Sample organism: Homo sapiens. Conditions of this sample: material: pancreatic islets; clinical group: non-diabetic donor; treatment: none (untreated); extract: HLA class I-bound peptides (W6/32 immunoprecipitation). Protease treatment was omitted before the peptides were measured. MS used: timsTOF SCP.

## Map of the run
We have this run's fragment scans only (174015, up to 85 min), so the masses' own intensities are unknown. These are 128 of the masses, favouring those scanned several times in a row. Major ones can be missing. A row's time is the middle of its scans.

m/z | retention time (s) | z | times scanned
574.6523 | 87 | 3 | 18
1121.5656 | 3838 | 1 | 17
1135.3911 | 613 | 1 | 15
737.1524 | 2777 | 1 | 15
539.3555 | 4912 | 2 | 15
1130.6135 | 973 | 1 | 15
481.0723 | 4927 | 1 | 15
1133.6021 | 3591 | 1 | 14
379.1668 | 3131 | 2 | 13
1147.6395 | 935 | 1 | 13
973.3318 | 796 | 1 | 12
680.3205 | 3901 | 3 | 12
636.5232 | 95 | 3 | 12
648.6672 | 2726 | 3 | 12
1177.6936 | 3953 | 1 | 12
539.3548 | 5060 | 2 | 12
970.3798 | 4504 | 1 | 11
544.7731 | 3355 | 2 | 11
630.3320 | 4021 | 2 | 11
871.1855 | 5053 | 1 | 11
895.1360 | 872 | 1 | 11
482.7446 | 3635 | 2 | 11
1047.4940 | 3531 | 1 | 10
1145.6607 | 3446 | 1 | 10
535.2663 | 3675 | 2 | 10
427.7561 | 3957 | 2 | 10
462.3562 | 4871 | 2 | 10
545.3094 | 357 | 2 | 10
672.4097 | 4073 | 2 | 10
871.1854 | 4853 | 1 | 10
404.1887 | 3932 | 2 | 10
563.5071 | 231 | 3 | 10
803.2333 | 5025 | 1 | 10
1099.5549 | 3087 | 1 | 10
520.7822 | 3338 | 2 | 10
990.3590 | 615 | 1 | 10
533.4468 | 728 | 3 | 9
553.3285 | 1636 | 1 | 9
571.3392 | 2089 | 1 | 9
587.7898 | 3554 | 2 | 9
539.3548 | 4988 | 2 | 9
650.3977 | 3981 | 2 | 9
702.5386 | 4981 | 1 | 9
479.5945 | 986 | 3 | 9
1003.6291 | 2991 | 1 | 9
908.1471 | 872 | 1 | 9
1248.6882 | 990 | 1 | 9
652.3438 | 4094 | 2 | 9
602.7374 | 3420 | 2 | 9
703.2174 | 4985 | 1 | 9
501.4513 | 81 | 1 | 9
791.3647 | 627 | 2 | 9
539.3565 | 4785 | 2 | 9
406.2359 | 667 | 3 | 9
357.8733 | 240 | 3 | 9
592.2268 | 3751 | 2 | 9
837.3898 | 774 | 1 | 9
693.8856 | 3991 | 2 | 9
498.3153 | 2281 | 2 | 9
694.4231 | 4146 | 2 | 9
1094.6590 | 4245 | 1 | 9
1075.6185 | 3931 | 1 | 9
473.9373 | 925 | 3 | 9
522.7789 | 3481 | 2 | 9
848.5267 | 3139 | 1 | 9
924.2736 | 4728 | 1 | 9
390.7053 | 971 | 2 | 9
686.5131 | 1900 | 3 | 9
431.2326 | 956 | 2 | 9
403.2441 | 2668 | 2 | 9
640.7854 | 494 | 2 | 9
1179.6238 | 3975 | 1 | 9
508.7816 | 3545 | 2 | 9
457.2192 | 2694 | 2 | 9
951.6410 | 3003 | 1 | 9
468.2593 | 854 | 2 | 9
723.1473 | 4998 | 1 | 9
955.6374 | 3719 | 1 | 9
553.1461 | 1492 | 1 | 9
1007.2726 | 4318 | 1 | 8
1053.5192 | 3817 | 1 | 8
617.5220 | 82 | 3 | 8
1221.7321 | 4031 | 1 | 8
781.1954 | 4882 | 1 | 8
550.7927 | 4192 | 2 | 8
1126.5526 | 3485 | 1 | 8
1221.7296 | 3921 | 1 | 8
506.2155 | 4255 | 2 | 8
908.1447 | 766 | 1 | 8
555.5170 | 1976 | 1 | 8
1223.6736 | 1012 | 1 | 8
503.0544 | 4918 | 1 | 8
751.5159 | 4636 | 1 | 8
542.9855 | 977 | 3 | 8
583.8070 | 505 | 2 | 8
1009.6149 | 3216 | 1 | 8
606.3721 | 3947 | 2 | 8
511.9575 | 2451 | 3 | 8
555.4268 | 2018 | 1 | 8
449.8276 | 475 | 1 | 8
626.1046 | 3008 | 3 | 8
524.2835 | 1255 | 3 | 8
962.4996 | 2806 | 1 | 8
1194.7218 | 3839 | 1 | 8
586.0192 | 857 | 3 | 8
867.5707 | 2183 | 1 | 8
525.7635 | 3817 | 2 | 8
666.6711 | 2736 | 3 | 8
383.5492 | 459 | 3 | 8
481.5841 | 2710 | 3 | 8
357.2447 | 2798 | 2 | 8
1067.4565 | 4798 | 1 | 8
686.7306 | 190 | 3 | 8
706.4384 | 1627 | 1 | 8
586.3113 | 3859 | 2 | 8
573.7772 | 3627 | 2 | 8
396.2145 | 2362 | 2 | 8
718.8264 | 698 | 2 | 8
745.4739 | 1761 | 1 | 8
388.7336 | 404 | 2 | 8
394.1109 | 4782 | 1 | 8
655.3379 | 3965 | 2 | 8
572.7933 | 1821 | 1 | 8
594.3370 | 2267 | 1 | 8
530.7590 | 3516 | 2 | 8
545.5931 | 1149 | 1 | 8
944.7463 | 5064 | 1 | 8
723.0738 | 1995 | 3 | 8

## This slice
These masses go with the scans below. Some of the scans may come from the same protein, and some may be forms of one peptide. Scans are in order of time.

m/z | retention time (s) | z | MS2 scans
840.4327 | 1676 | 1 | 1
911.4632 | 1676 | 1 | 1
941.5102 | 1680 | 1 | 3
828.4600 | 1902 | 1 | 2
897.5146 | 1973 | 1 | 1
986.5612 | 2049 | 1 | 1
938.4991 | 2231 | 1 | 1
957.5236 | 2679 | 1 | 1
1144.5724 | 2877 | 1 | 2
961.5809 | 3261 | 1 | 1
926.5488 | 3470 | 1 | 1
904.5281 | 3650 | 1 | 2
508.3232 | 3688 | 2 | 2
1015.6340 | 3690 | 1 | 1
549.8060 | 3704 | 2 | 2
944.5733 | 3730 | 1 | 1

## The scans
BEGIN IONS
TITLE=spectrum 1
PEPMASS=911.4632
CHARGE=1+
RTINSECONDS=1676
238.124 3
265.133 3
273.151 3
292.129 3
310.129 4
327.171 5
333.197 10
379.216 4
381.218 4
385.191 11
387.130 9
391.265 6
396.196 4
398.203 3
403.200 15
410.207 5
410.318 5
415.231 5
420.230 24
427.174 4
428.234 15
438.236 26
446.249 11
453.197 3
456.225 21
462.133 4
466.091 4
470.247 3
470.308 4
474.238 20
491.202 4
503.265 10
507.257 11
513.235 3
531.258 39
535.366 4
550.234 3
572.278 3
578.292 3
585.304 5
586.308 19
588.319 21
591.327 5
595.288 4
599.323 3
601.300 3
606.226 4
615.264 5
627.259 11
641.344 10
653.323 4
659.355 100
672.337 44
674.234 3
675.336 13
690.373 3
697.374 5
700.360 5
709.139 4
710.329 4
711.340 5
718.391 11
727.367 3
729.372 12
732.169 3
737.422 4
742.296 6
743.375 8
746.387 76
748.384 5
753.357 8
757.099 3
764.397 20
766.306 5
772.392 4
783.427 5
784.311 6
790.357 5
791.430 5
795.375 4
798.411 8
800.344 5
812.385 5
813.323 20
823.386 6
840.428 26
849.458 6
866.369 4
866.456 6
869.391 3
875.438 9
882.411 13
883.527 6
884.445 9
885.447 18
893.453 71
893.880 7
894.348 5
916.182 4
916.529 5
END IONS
Candidate: APASFGKSF
ID confidence: 99%
From: Multivesicular body subunit 12A (MVB12A, Q96EY5)
Peaks accounted for:
292.129	int(SFG)
327.171	b4
333.197	int(FGK)
381.218	y3
403.200	int(PASF)
420.230	y4-H2O
438.236	y4
456.225	b5-H2O
474.238	b5
503.265	a6
531.258	b6
585.304	y5
588.319	int(PASFGK)
641.344	b7-H2O
659.355	b7
672.337	y6
718.391	a8
743.375	y7
746.387	b8
840.428	y8
893.453	precursor-H2O

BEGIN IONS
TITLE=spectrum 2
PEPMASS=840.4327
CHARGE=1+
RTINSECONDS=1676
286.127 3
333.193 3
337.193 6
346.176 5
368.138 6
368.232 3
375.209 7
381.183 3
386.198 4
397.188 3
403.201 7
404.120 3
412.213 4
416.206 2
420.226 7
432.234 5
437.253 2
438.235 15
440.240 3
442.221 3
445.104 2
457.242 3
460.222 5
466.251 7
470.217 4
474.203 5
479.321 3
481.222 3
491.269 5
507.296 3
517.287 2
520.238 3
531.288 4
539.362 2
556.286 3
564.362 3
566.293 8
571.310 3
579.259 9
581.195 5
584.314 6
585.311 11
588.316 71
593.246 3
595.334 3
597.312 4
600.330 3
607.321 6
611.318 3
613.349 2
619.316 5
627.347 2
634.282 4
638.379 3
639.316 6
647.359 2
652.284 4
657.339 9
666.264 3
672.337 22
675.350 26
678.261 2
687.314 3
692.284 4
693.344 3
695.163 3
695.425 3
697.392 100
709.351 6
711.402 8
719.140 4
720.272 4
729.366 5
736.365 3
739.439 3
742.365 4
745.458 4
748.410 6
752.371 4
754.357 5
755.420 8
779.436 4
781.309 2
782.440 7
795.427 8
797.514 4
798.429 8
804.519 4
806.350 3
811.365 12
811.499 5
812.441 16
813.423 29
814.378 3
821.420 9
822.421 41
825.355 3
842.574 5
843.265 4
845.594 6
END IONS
Relative to scan 1, this peptide measures about 71.03 Da lighter. Shared peaks include scan 1's y4, y5 and y6. Moved by the same mass: that scan's b5 to 403.201 (b4 here), b6 to 460.222 (b5 here), b7 to 588.316 (b6 here), b8 to 675.350 (b7 here).
Candidate: PASFGKSF
ID confidence: 99%
From: Multivesicular body subunit 12A (MVB12A, Q96EY5)
Peaks accounted for:
333.193	int(FGK)
375.209	a4
403.201	b4
420.226	y4-H2O
438.235	y4
460.222	b5
585.311	y5
588.316	b6
647.359	a7
657.339	b7-H2O
672.337	y6
675.350	b7
822.421	precursor-H2O

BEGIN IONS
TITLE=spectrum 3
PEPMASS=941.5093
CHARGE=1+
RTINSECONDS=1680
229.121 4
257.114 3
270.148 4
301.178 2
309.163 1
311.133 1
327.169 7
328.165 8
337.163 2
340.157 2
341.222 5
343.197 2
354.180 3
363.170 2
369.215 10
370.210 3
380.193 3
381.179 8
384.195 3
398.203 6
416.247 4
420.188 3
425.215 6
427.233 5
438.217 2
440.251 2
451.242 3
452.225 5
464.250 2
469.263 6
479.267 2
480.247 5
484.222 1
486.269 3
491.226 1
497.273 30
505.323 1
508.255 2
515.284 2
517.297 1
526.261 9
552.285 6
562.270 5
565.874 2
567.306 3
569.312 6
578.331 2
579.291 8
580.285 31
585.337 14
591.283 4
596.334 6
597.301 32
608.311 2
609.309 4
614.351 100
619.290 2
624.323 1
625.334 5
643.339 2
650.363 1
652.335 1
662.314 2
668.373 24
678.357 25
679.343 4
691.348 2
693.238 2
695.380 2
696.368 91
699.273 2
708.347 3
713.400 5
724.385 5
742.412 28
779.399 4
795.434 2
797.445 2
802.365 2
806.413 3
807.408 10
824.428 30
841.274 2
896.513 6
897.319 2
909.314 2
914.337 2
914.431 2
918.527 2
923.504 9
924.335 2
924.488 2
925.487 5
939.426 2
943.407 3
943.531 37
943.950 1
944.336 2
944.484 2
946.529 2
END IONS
Candidate: AQQPTAVQV
ID confidence: 99%
From: Nuclear transcription factor Y subunit gamma (NFYC, Q13952)
Peaks accounted for:
270.148	int(PTA)
327.169	int(QPT)
328.165	b3
354.180	int(QQP)
369.215	int(PTAV)
398.203	int(QPTA)
416.247	y4
425.215	b4
497.273	int(PTAVQ)
508.255	b5-H2O
517.297	y5
526.261	b5
569.312	a6
579.291	b6-H2O
596.334	y6-H2O
597.301	b6
614.351	y6
668.373	a7
678.357	b7-H2O
679.343	b7-NH3
696.368	b7
742.412	y7
806.413	b8-H2O
807.408	b8-NH3
824.428	b8
923.504	precursor-H2O
924.488	precursor-NH3

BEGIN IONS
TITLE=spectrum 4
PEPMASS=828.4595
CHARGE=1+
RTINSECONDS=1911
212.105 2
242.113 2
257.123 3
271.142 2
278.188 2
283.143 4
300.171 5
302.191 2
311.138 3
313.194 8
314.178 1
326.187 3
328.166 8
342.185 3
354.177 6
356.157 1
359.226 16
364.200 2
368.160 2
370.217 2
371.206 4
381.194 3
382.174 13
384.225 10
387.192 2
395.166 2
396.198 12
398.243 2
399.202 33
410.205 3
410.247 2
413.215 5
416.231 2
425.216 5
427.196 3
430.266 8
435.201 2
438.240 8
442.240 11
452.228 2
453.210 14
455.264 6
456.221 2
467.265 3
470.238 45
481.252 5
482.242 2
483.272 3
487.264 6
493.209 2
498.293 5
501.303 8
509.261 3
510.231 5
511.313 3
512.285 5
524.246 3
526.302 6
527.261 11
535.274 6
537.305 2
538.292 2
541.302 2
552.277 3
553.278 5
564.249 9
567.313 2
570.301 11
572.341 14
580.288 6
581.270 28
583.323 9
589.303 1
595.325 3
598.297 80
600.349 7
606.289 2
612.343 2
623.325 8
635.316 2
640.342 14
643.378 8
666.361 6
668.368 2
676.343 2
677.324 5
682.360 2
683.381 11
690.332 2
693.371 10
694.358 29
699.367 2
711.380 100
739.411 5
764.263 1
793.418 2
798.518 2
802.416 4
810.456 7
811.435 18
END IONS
Candidate: GQAAAAQLV
ID confidence: 99%
From: Disabled homolog 2-interacting protein (DAB2IP, Q5VWQ8)
Peaks accounted for:
257.123	b3
271.142	int(QAA)
300.171	a4
311.138	b4-NH3
328.166	b4
359.226	y3
371.206	a5
381.194	b5-H2O
382.174	b5-NH3
384.225	int(AAQL)
399.202	b5
430.266	y4
442.240	a6
452.228	b6-H2O
453.210	b6-NH3
470.238	b6
501.303	y5
570.301	a7
572.341	y6
580.288	b7-H2O
581.270	b7-NH3
598.297	b7
643.378	y7
683.381	a8
693.371	b8-H2O
694.358	b8-NH3
711.380	b8
810.456	precursor-H2O
811.435	precursor-NH3

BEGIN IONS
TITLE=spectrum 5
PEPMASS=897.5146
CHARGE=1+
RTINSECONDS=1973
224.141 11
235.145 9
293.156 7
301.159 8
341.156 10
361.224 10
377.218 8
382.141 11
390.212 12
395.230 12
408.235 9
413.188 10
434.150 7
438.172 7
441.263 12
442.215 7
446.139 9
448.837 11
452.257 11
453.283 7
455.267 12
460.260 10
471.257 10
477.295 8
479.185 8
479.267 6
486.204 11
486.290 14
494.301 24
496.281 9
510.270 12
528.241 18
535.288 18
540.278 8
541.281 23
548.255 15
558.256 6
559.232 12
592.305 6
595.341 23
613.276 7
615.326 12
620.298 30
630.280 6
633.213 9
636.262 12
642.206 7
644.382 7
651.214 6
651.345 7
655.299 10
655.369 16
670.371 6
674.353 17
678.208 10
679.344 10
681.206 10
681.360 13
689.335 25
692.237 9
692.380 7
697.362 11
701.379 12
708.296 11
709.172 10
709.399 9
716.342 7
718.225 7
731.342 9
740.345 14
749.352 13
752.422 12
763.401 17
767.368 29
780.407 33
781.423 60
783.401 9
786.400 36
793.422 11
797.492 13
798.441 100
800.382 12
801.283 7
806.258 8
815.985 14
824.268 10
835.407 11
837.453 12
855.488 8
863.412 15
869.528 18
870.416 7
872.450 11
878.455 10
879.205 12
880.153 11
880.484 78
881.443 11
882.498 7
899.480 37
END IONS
Candidate: VPPTVTNAV
ID confidence: 90%
From: AP-1 complex subunit mu-2 (AP1M2, Q9Y6Q5)
Peaks accounted for:
377.218	b4-H2O
395.230	b4
494.301	b5
496.281	int(PPTVT)
595.341	b6
692.380	b7-NH3
701.379	y7
709.399	b7
752.422	a8
763.401	b8-NH3
780.407	b8
781.423	y8-NH3
798.441	y8
880.484	precursor-NH3

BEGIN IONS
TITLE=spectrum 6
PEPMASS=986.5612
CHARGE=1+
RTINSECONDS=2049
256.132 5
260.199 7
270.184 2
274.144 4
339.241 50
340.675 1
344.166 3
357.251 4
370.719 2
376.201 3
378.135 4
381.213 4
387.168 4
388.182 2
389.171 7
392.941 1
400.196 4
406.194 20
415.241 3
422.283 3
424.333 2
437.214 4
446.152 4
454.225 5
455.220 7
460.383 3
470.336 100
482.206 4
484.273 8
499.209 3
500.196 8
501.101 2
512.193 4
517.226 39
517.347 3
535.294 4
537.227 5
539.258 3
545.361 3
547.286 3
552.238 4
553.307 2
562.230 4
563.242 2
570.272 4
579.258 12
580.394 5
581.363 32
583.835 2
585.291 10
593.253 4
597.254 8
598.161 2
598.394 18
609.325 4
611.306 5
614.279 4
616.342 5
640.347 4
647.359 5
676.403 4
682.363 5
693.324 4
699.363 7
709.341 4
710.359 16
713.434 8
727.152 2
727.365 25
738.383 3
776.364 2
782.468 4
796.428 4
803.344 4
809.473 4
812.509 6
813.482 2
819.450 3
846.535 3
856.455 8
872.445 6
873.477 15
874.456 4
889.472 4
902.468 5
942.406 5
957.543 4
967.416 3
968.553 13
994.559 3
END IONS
Candidate: SSVDQPLKI
ID confidence: 99%
From: F-actin-capping protein subunit beta (CAPZB, P47756)
Peaks accounted for:
260.199	y2
274.144	b3
339.241	int(PLK)
389.171	b4
470.336	y4
499.209	b5-H2O
500.196	b5-NH3
517.226	b5
581.363	y5-NH3
597.254	b6-NH3
598.394	y5
614.279	b6
699.363	a7
709.341	b7-H2O
710.359	b7-NH3
713.434	y6
727.365	b7
812.509	y7
968.553	precursor-H2O

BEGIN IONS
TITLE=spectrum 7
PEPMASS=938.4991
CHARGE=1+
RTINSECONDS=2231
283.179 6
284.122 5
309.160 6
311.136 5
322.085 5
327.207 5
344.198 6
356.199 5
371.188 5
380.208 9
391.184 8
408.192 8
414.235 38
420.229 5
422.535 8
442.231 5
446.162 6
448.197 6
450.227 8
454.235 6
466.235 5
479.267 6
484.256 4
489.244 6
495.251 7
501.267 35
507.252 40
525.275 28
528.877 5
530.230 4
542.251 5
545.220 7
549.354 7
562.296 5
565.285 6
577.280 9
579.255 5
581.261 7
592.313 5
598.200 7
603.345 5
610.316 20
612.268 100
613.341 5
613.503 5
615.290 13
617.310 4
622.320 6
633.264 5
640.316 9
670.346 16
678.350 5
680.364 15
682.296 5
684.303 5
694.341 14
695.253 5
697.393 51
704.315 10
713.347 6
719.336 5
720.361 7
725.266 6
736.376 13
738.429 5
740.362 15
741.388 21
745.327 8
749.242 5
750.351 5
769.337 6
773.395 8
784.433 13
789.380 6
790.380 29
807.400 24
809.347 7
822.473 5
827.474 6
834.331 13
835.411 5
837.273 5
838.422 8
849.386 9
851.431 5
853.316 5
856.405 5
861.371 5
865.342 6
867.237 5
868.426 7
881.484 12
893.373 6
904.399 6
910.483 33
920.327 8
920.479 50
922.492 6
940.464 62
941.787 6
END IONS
Candidate: GPSPVSPNAL
ID confidence: 99%
From: Disabled homolog 2-interacting protein (DAB2IP, Q5VWQ8)
Peaks accounted for:
414.235	y4
420.229	b5-H2O
484.256	y5-NH3
501.267	y5
507.252	b6-H2O
525.275	b6
622.320	b7
680.364	y7-NH3
697.393	y7
719.336	b8-NH3
736.376	b8
784.433	y8
789.380	b9-H2O
790.380	b9-NH3
807.400	b9
881.484	y9
920.479	precursor-H2O

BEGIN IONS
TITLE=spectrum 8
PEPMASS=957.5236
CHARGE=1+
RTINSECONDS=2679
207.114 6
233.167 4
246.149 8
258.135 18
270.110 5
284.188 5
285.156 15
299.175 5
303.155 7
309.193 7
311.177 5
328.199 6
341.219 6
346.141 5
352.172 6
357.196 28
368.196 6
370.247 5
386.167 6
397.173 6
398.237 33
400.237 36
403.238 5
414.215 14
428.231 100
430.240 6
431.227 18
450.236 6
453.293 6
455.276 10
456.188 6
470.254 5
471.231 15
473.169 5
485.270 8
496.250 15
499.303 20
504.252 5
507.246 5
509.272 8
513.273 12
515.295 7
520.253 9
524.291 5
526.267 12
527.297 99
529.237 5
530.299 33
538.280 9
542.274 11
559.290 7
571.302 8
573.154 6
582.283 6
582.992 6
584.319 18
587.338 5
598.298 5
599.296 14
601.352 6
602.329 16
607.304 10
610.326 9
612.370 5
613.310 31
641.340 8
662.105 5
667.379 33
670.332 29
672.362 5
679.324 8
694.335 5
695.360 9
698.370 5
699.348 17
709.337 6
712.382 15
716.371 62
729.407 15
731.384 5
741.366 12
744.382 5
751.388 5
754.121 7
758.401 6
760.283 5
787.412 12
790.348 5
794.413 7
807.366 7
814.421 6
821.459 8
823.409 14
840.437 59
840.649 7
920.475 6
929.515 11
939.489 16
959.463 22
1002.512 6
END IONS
Candidate: AVAWVGQQV
ID confidence: 99%
From: ADP-ribosylation factor-like protein 6-interacting protein 1 (ARL6IP1, Q15041)
Peaks accounted for:
246.149	y2
285.156	int(VGQ)
357.196	int(VAW)
400.237	a4
414.215	int(AWVG)
428.231	b4
431.227	y4
471.231	int(WVGQ)
499.303	a5
513.273	y5-NH3
527.297	b5
530.299	y5
584.319	b6
695.360	b7-NH3
699.348	y6-NH3
712.382	b7
716.371	y6
787.412	y7
823.409	b8-NH3
840.437	b8
939.489	precursor-H2O

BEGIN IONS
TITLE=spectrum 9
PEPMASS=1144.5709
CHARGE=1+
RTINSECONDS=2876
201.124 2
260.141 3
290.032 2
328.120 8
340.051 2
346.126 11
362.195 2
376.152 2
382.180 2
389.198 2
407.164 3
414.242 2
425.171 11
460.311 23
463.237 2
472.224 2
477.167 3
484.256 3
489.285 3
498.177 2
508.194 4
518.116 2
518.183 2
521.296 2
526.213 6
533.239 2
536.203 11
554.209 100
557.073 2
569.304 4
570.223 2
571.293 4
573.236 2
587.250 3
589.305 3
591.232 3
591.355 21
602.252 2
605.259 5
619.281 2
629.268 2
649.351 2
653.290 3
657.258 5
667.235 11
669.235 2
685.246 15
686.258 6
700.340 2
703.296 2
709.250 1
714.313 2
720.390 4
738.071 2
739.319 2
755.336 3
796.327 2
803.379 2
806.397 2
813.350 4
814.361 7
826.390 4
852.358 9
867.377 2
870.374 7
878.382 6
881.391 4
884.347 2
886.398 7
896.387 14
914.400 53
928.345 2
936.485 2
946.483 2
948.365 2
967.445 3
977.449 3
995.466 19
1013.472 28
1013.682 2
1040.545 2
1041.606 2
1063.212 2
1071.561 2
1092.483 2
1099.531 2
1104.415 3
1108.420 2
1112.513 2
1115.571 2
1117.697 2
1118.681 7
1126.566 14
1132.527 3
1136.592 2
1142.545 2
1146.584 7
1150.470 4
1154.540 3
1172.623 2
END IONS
Candidate: [Gln->pyro-Glu]-QPSEEMKTVL
ID confidence: 99%
From: TBC1 domain family member 5 (TBC1D5, Q92609)
Peaks accounted for:
201.124	int(TV)
260.141	int(MK)
328.120	int(SEE-H2O)
346.126	int(SEE)
425.171	b4
460.311	y4
477.167	int(SEEM)
526.213	a5
536.203	b5-H2O
554.209	b5
591.355	y5
657.258	a6
667.235	b6-H2O
685.246	b6
686.258	b6 isotope
720.390	y6
796.327	b7-NH3
813.350	b7
886.398	a8
896.387	b8-H2O
914.400	b8
936.485	y8
995.466	b9-H2O
1013.472	b9
1126.566	precursor-H2O

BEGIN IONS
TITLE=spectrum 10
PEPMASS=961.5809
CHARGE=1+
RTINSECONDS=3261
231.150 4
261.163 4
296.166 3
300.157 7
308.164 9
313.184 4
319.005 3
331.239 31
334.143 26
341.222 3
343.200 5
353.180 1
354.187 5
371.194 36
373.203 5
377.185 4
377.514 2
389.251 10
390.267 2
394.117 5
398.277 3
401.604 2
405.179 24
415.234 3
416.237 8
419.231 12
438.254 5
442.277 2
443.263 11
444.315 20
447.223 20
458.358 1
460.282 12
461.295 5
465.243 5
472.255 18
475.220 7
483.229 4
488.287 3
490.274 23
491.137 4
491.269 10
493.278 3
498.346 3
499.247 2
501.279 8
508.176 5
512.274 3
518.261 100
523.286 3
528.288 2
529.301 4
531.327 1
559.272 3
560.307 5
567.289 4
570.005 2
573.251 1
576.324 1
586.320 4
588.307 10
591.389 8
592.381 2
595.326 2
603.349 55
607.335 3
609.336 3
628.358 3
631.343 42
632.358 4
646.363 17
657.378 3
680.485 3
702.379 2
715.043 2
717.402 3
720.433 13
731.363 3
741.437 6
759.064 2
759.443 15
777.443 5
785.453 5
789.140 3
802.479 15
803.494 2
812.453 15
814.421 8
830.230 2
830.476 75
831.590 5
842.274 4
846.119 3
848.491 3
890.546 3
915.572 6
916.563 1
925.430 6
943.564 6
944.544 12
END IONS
Candidate: ALGEFIKAL
ID confidence: 99%
From: Disabled homolog 2-interacting protein (DAB2IP, Q5VWQ8) (or a close relative)
Peaks accounted for:
261.163	int(FI)
300.157	int(LGE)
331.239	y3
334.143	int(GEF)
343.200	a4
353.180	b4-H2O
371.194	b4
389.251	int(FIK)
444.315	y4
447.223	int(LGEF)
490.274	a5
491.269	a5 isotope
518.261	b5
591.389	y5
603.349	a6
631.343	b6
720.433	y6
741.437	b7-H2O
759.443	b7
777.443	y7
802.479	a8
803.494	a8 isotope
812.453	b8-H2O
830.476	b8
890.546	y8
943.564	precursor-H2O
944.544	precursor-NH3

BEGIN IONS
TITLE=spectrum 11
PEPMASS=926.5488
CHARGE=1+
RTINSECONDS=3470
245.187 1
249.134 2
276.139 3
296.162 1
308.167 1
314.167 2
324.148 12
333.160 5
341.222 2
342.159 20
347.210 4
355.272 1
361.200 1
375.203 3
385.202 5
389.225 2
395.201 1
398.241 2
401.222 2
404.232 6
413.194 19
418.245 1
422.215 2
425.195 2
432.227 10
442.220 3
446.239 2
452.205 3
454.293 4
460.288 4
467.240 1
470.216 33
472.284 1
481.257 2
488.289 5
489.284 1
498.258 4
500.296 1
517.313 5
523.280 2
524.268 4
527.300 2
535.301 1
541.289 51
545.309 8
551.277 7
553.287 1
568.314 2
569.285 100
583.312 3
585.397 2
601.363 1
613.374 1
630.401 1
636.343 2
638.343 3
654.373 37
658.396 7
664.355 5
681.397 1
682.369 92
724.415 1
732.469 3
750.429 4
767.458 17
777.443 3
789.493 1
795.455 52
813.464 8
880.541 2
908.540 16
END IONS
Candidate: HGFAGVILI
ID confidence: 99%
From: F-actin-capping protein subunit beta (CAPZB, P47756)
Peaks accounted for:
245.187	y2
276.139	int(GFA)
333.160	int(GFAG)
341.222	int(AGVI)
342.159	b3
375.203	int(FAGV)
385.202	a4
413.194	b4
442.220	a5
452.205	b5-H2O
470.216	b5
541.289	a6
551.277	b6-H2O
569.285	b6
585.397	y6
654.373	a7
664.355	b7-H2O
682.369	b7
732.469	y7
767.458	a8
777.443	b8-H2O
789.493	y8
795.455	b8
908.540	precursor-H2O

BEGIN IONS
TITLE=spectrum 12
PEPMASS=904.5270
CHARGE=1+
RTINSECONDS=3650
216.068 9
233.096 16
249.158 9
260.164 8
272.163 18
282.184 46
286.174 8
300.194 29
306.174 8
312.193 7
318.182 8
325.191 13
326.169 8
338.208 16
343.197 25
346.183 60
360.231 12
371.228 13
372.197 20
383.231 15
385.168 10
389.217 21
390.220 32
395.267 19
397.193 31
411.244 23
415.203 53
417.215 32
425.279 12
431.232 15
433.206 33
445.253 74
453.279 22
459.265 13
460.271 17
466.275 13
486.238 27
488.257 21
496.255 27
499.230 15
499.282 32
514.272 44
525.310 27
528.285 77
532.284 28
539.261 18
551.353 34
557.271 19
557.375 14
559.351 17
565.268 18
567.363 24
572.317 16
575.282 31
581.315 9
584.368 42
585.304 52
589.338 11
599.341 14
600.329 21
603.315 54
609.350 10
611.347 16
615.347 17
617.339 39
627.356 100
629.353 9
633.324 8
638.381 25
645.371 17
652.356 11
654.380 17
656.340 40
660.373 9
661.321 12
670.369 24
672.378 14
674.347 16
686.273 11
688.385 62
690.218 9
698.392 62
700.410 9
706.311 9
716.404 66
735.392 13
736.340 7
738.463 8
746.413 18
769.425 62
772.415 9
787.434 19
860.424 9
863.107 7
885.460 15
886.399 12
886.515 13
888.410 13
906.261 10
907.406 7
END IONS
Candidate: TMIVSLAAV
ID confidence: 99%
From: ADP-ribosylation factor-like protein 6-interacting protein 1 (ARL6IP1, Q15041)
Peaks accounted for:
233.096	b2
260.164	y3
272.163	int(SLA)
282.184	int(IVS-H2O)
300.194	int(IVS)
318.182	a3
343.197	int(SLAA)
346.183	b3
371.228	int(VSLA)
431.232	int(MIVS)
445.253	b4
460.271	y5
514.272	b5-H2O
532.284	b5
559.351	y6
627.356	b6-H2O
645.371	b6
698.392	b7-H2O
716.404	b7
769.425	b8-H2O
787.434	b8
886.515	precursor-H2O

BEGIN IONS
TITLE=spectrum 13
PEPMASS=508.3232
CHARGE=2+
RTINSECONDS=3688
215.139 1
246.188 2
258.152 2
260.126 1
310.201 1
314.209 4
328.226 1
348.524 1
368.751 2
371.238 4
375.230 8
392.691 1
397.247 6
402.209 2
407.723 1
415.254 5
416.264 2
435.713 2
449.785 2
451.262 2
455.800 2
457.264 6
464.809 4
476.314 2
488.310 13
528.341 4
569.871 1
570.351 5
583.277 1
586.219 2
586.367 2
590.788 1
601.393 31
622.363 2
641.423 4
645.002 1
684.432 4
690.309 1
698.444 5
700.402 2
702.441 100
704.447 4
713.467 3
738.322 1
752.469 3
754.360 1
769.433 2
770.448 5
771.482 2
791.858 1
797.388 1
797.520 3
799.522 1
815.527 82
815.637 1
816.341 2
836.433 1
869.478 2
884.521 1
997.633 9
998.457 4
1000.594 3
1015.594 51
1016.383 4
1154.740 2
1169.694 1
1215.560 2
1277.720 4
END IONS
Candidate: SLITLIEKV
ID confidence: 99%
From: Carboxypeptidase D (CPD, O75976)
Peaks accounted for:
215.139	int(IT)
314.209	b3
328.226	int(LIT)
397.247	b4-H2O
415.254	b4
416.264	b4 isotope
449.785	b8++
455.800	y8-H2O++
457.264	int(TLIE)
464.809	y8++
488.310	y4
528.341	b5
601.393	y5
641.423	b6
684.432	y6-H2O
702.441	y6
797.520	y7-H2O
815.527	y7

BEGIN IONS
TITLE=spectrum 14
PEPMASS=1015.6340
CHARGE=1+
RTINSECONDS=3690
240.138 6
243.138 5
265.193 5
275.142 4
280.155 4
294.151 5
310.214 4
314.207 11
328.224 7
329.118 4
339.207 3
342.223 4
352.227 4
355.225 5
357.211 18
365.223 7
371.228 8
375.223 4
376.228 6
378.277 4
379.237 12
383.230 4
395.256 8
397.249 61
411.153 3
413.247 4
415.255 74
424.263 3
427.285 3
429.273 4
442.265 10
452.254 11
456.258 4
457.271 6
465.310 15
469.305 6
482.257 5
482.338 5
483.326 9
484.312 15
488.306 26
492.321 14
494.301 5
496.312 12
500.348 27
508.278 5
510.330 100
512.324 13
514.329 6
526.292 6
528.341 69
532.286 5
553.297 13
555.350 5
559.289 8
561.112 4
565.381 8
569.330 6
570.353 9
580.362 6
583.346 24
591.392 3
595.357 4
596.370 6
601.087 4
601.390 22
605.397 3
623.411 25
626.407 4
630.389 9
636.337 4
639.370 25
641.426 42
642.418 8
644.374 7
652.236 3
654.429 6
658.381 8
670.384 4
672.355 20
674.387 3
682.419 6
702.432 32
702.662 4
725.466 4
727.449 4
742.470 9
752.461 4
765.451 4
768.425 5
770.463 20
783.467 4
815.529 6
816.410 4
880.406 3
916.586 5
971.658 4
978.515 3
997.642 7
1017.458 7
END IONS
Same neutral mass as scan 13, at another charge and at about the same time. Recurring here: scan 13's b3, b4, b5, b6, y4, y5, y6 and y7.
Candidate: SLITLIEKV
ID confidence: 99%
From: Carboxypeptidase D (CPD, O75976)
Peaks accounted for:
243.138	int(IE)
310.214	int(LIT-H2O)
314.207	b3
328.224	int(LIT)
357.211	y3-H2O
371.228	int(IEK)
375.223	y3
397.249	b4-H2O
415.255	b4
457.271	int(TLIE)
484.312	int(LIEK)
488.306	y4
500.348	a5
510.330	b5-H2O
528.341	b5
601.390	y5
623.411	b6-H2O
641.426	b6
702.432	y6
742.470	a7
752.461	b7-H2O
770.463	b7
815.529	y7

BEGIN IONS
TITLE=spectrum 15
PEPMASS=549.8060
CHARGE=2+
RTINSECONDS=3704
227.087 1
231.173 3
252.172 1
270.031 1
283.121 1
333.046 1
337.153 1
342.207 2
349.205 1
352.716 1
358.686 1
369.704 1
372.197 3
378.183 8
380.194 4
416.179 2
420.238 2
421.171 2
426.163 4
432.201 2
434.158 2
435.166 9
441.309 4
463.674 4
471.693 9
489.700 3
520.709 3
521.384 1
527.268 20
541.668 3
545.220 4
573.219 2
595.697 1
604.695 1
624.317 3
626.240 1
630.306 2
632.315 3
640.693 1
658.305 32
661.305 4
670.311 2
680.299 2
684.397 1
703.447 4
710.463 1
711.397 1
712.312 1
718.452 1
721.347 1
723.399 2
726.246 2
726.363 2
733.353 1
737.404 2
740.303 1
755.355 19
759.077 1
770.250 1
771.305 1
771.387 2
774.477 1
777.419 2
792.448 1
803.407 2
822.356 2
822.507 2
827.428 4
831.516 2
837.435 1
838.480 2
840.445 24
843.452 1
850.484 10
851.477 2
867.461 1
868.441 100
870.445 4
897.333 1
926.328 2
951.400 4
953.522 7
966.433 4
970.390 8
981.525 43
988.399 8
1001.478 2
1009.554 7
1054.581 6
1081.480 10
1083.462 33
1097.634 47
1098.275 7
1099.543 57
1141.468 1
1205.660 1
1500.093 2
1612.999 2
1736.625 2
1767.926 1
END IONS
Candidate: IEHFMPLLV
ID confidence: 99%
From: AP-1 complex subunit mu-2 (AP1M2, Q9Y6Q5)
Peaks accounted for:
231.173	y2
378.183	b6++
380.194	b3
416.179	int(HFM)
441.309	y4
527.268	b4
545.220	int(EHFM)
630.306	a5
658.305	b5
755.355	b6
840.445	a7
868.441	b7
953.522	a8
981.525	b8

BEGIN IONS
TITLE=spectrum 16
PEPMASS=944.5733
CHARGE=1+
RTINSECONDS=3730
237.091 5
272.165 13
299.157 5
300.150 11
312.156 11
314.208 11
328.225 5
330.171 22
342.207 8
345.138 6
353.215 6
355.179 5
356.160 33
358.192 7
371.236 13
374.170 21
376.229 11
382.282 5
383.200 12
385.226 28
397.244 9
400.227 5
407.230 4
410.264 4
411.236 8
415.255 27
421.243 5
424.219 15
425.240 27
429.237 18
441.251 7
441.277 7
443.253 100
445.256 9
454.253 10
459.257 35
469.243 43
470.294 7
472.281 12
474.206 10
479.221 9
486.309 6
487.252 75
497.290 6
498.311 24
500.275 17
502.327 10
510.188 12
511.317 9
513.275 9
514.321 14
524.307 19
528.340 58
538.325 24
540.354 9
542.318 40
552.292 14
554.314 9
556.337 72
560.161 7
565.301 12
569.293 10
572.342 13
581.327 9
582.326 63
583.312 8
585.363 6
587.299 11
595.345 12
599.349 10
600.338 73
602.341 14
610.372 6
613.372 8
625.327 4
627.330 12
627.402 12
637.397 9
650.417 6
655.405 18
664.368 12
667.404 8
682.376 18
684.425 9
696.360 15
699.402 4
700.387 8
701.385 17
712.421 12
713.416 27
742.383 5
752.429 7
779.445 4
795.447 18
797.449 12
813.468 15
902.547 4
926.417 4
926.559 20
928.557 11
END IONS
Candidate: LLSEIVGTI
ID confidence: 95%
From: AP-1 complex subunit mu-2 (AP1M2, Q9Y6Q5)
Peaks accounted for:
272.165	y3-H2O
312.156	int(LSE-H2O)
314.208	b3
330.171	int(LSE)
342.207	int(EIV)
371.236	y4-H2O
415.255	a4
425.240	b4-H2O
429.237	int(SEIV)
443.253	b4
502.327	y5
528.340	a5
538.325	b5-H2O
556.337	b5
627.402	a6
637.397	b6-H2O
655.405	b6
684.425	a7
700.387	y7-H2O
712.421	b7
813.468	b8
926.559	precursor-H2O

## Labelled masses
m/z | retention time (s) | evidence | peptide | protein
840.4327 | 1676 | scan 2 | PASFGKSF | MVB12A
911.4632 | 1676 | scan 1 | APASFGKSF | MVB12A
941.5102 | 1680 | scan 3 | AQQPTAVQV | NFYC
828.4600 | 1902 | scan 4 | GQAAAAQLV | DAB2IP
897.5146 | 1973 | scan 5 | VPPTVTNAV | AP1M2
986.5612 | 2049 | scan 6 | SSVDQPLKI | CAPZB
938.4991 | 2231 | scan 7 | GPSPVSPNAL | DAB2IP
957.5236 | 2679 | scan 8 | AVAWVGQQV | ARL6IP1
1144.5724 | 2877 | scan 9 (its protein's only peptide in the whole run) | [Gln->pyro-Glu]-QPSEEMKTVL | TBC1D5 (rests on one peptide)
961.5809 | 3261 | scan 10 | ALGEFIKAL | DAB2IP (or a close relative)
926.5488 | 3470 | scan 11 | HGFAGVILI | CAPZB
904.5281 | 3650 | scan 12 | TMIVSLAAV | ARL6IP1
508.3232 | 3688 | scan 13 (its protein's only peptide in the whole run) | SLITLIEKV | CPD (rests on one peptide)
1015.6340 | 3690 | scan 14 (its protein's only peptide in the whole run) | SLITLIEKV | CPD (rests on one peptide)
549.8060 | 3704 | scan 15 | IEHFMPLLV | AP1M2
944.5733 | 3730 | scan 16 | LLSEIVGTI | AP1M2

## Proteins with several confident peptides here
- Scans 1 and 2: 2 peptides of Multivesicular body subunit 12A (MVB12A, Q96EY5). These scans cover residues 38-46 of its 273 residues.
- Scans 4, 7 and 10: 3 peptides of Disabled homolog 2-interacting protein (DAB2IP, Q5VWQ8). These scans cover residues 437-445, 774-782 and 990-999 of its 1189 residues. 1 of the peptides could also come from a close relative.
- Scans 5, 15 and 16: 3 peptides of AP-1 complex subunit mu-2 (AP1M2, Q9Y6Q5). These scans cover residues 30-38, 149-157 and 190-198 of its 423 residues.
- Scans 6 and 11: 2 peptides of F-actin-capping protein subunit beta (CAPZB, P47756). These scans cover residues 41-49 and 126-134 of its 272 residues.
- Scans 8 and 12: 2 peptides of ADP-ribosylation factor-like protein 6-interacting protein 1 (ARL6IP1, Q15041). These scans cover residues 140-155 of its 203 residues.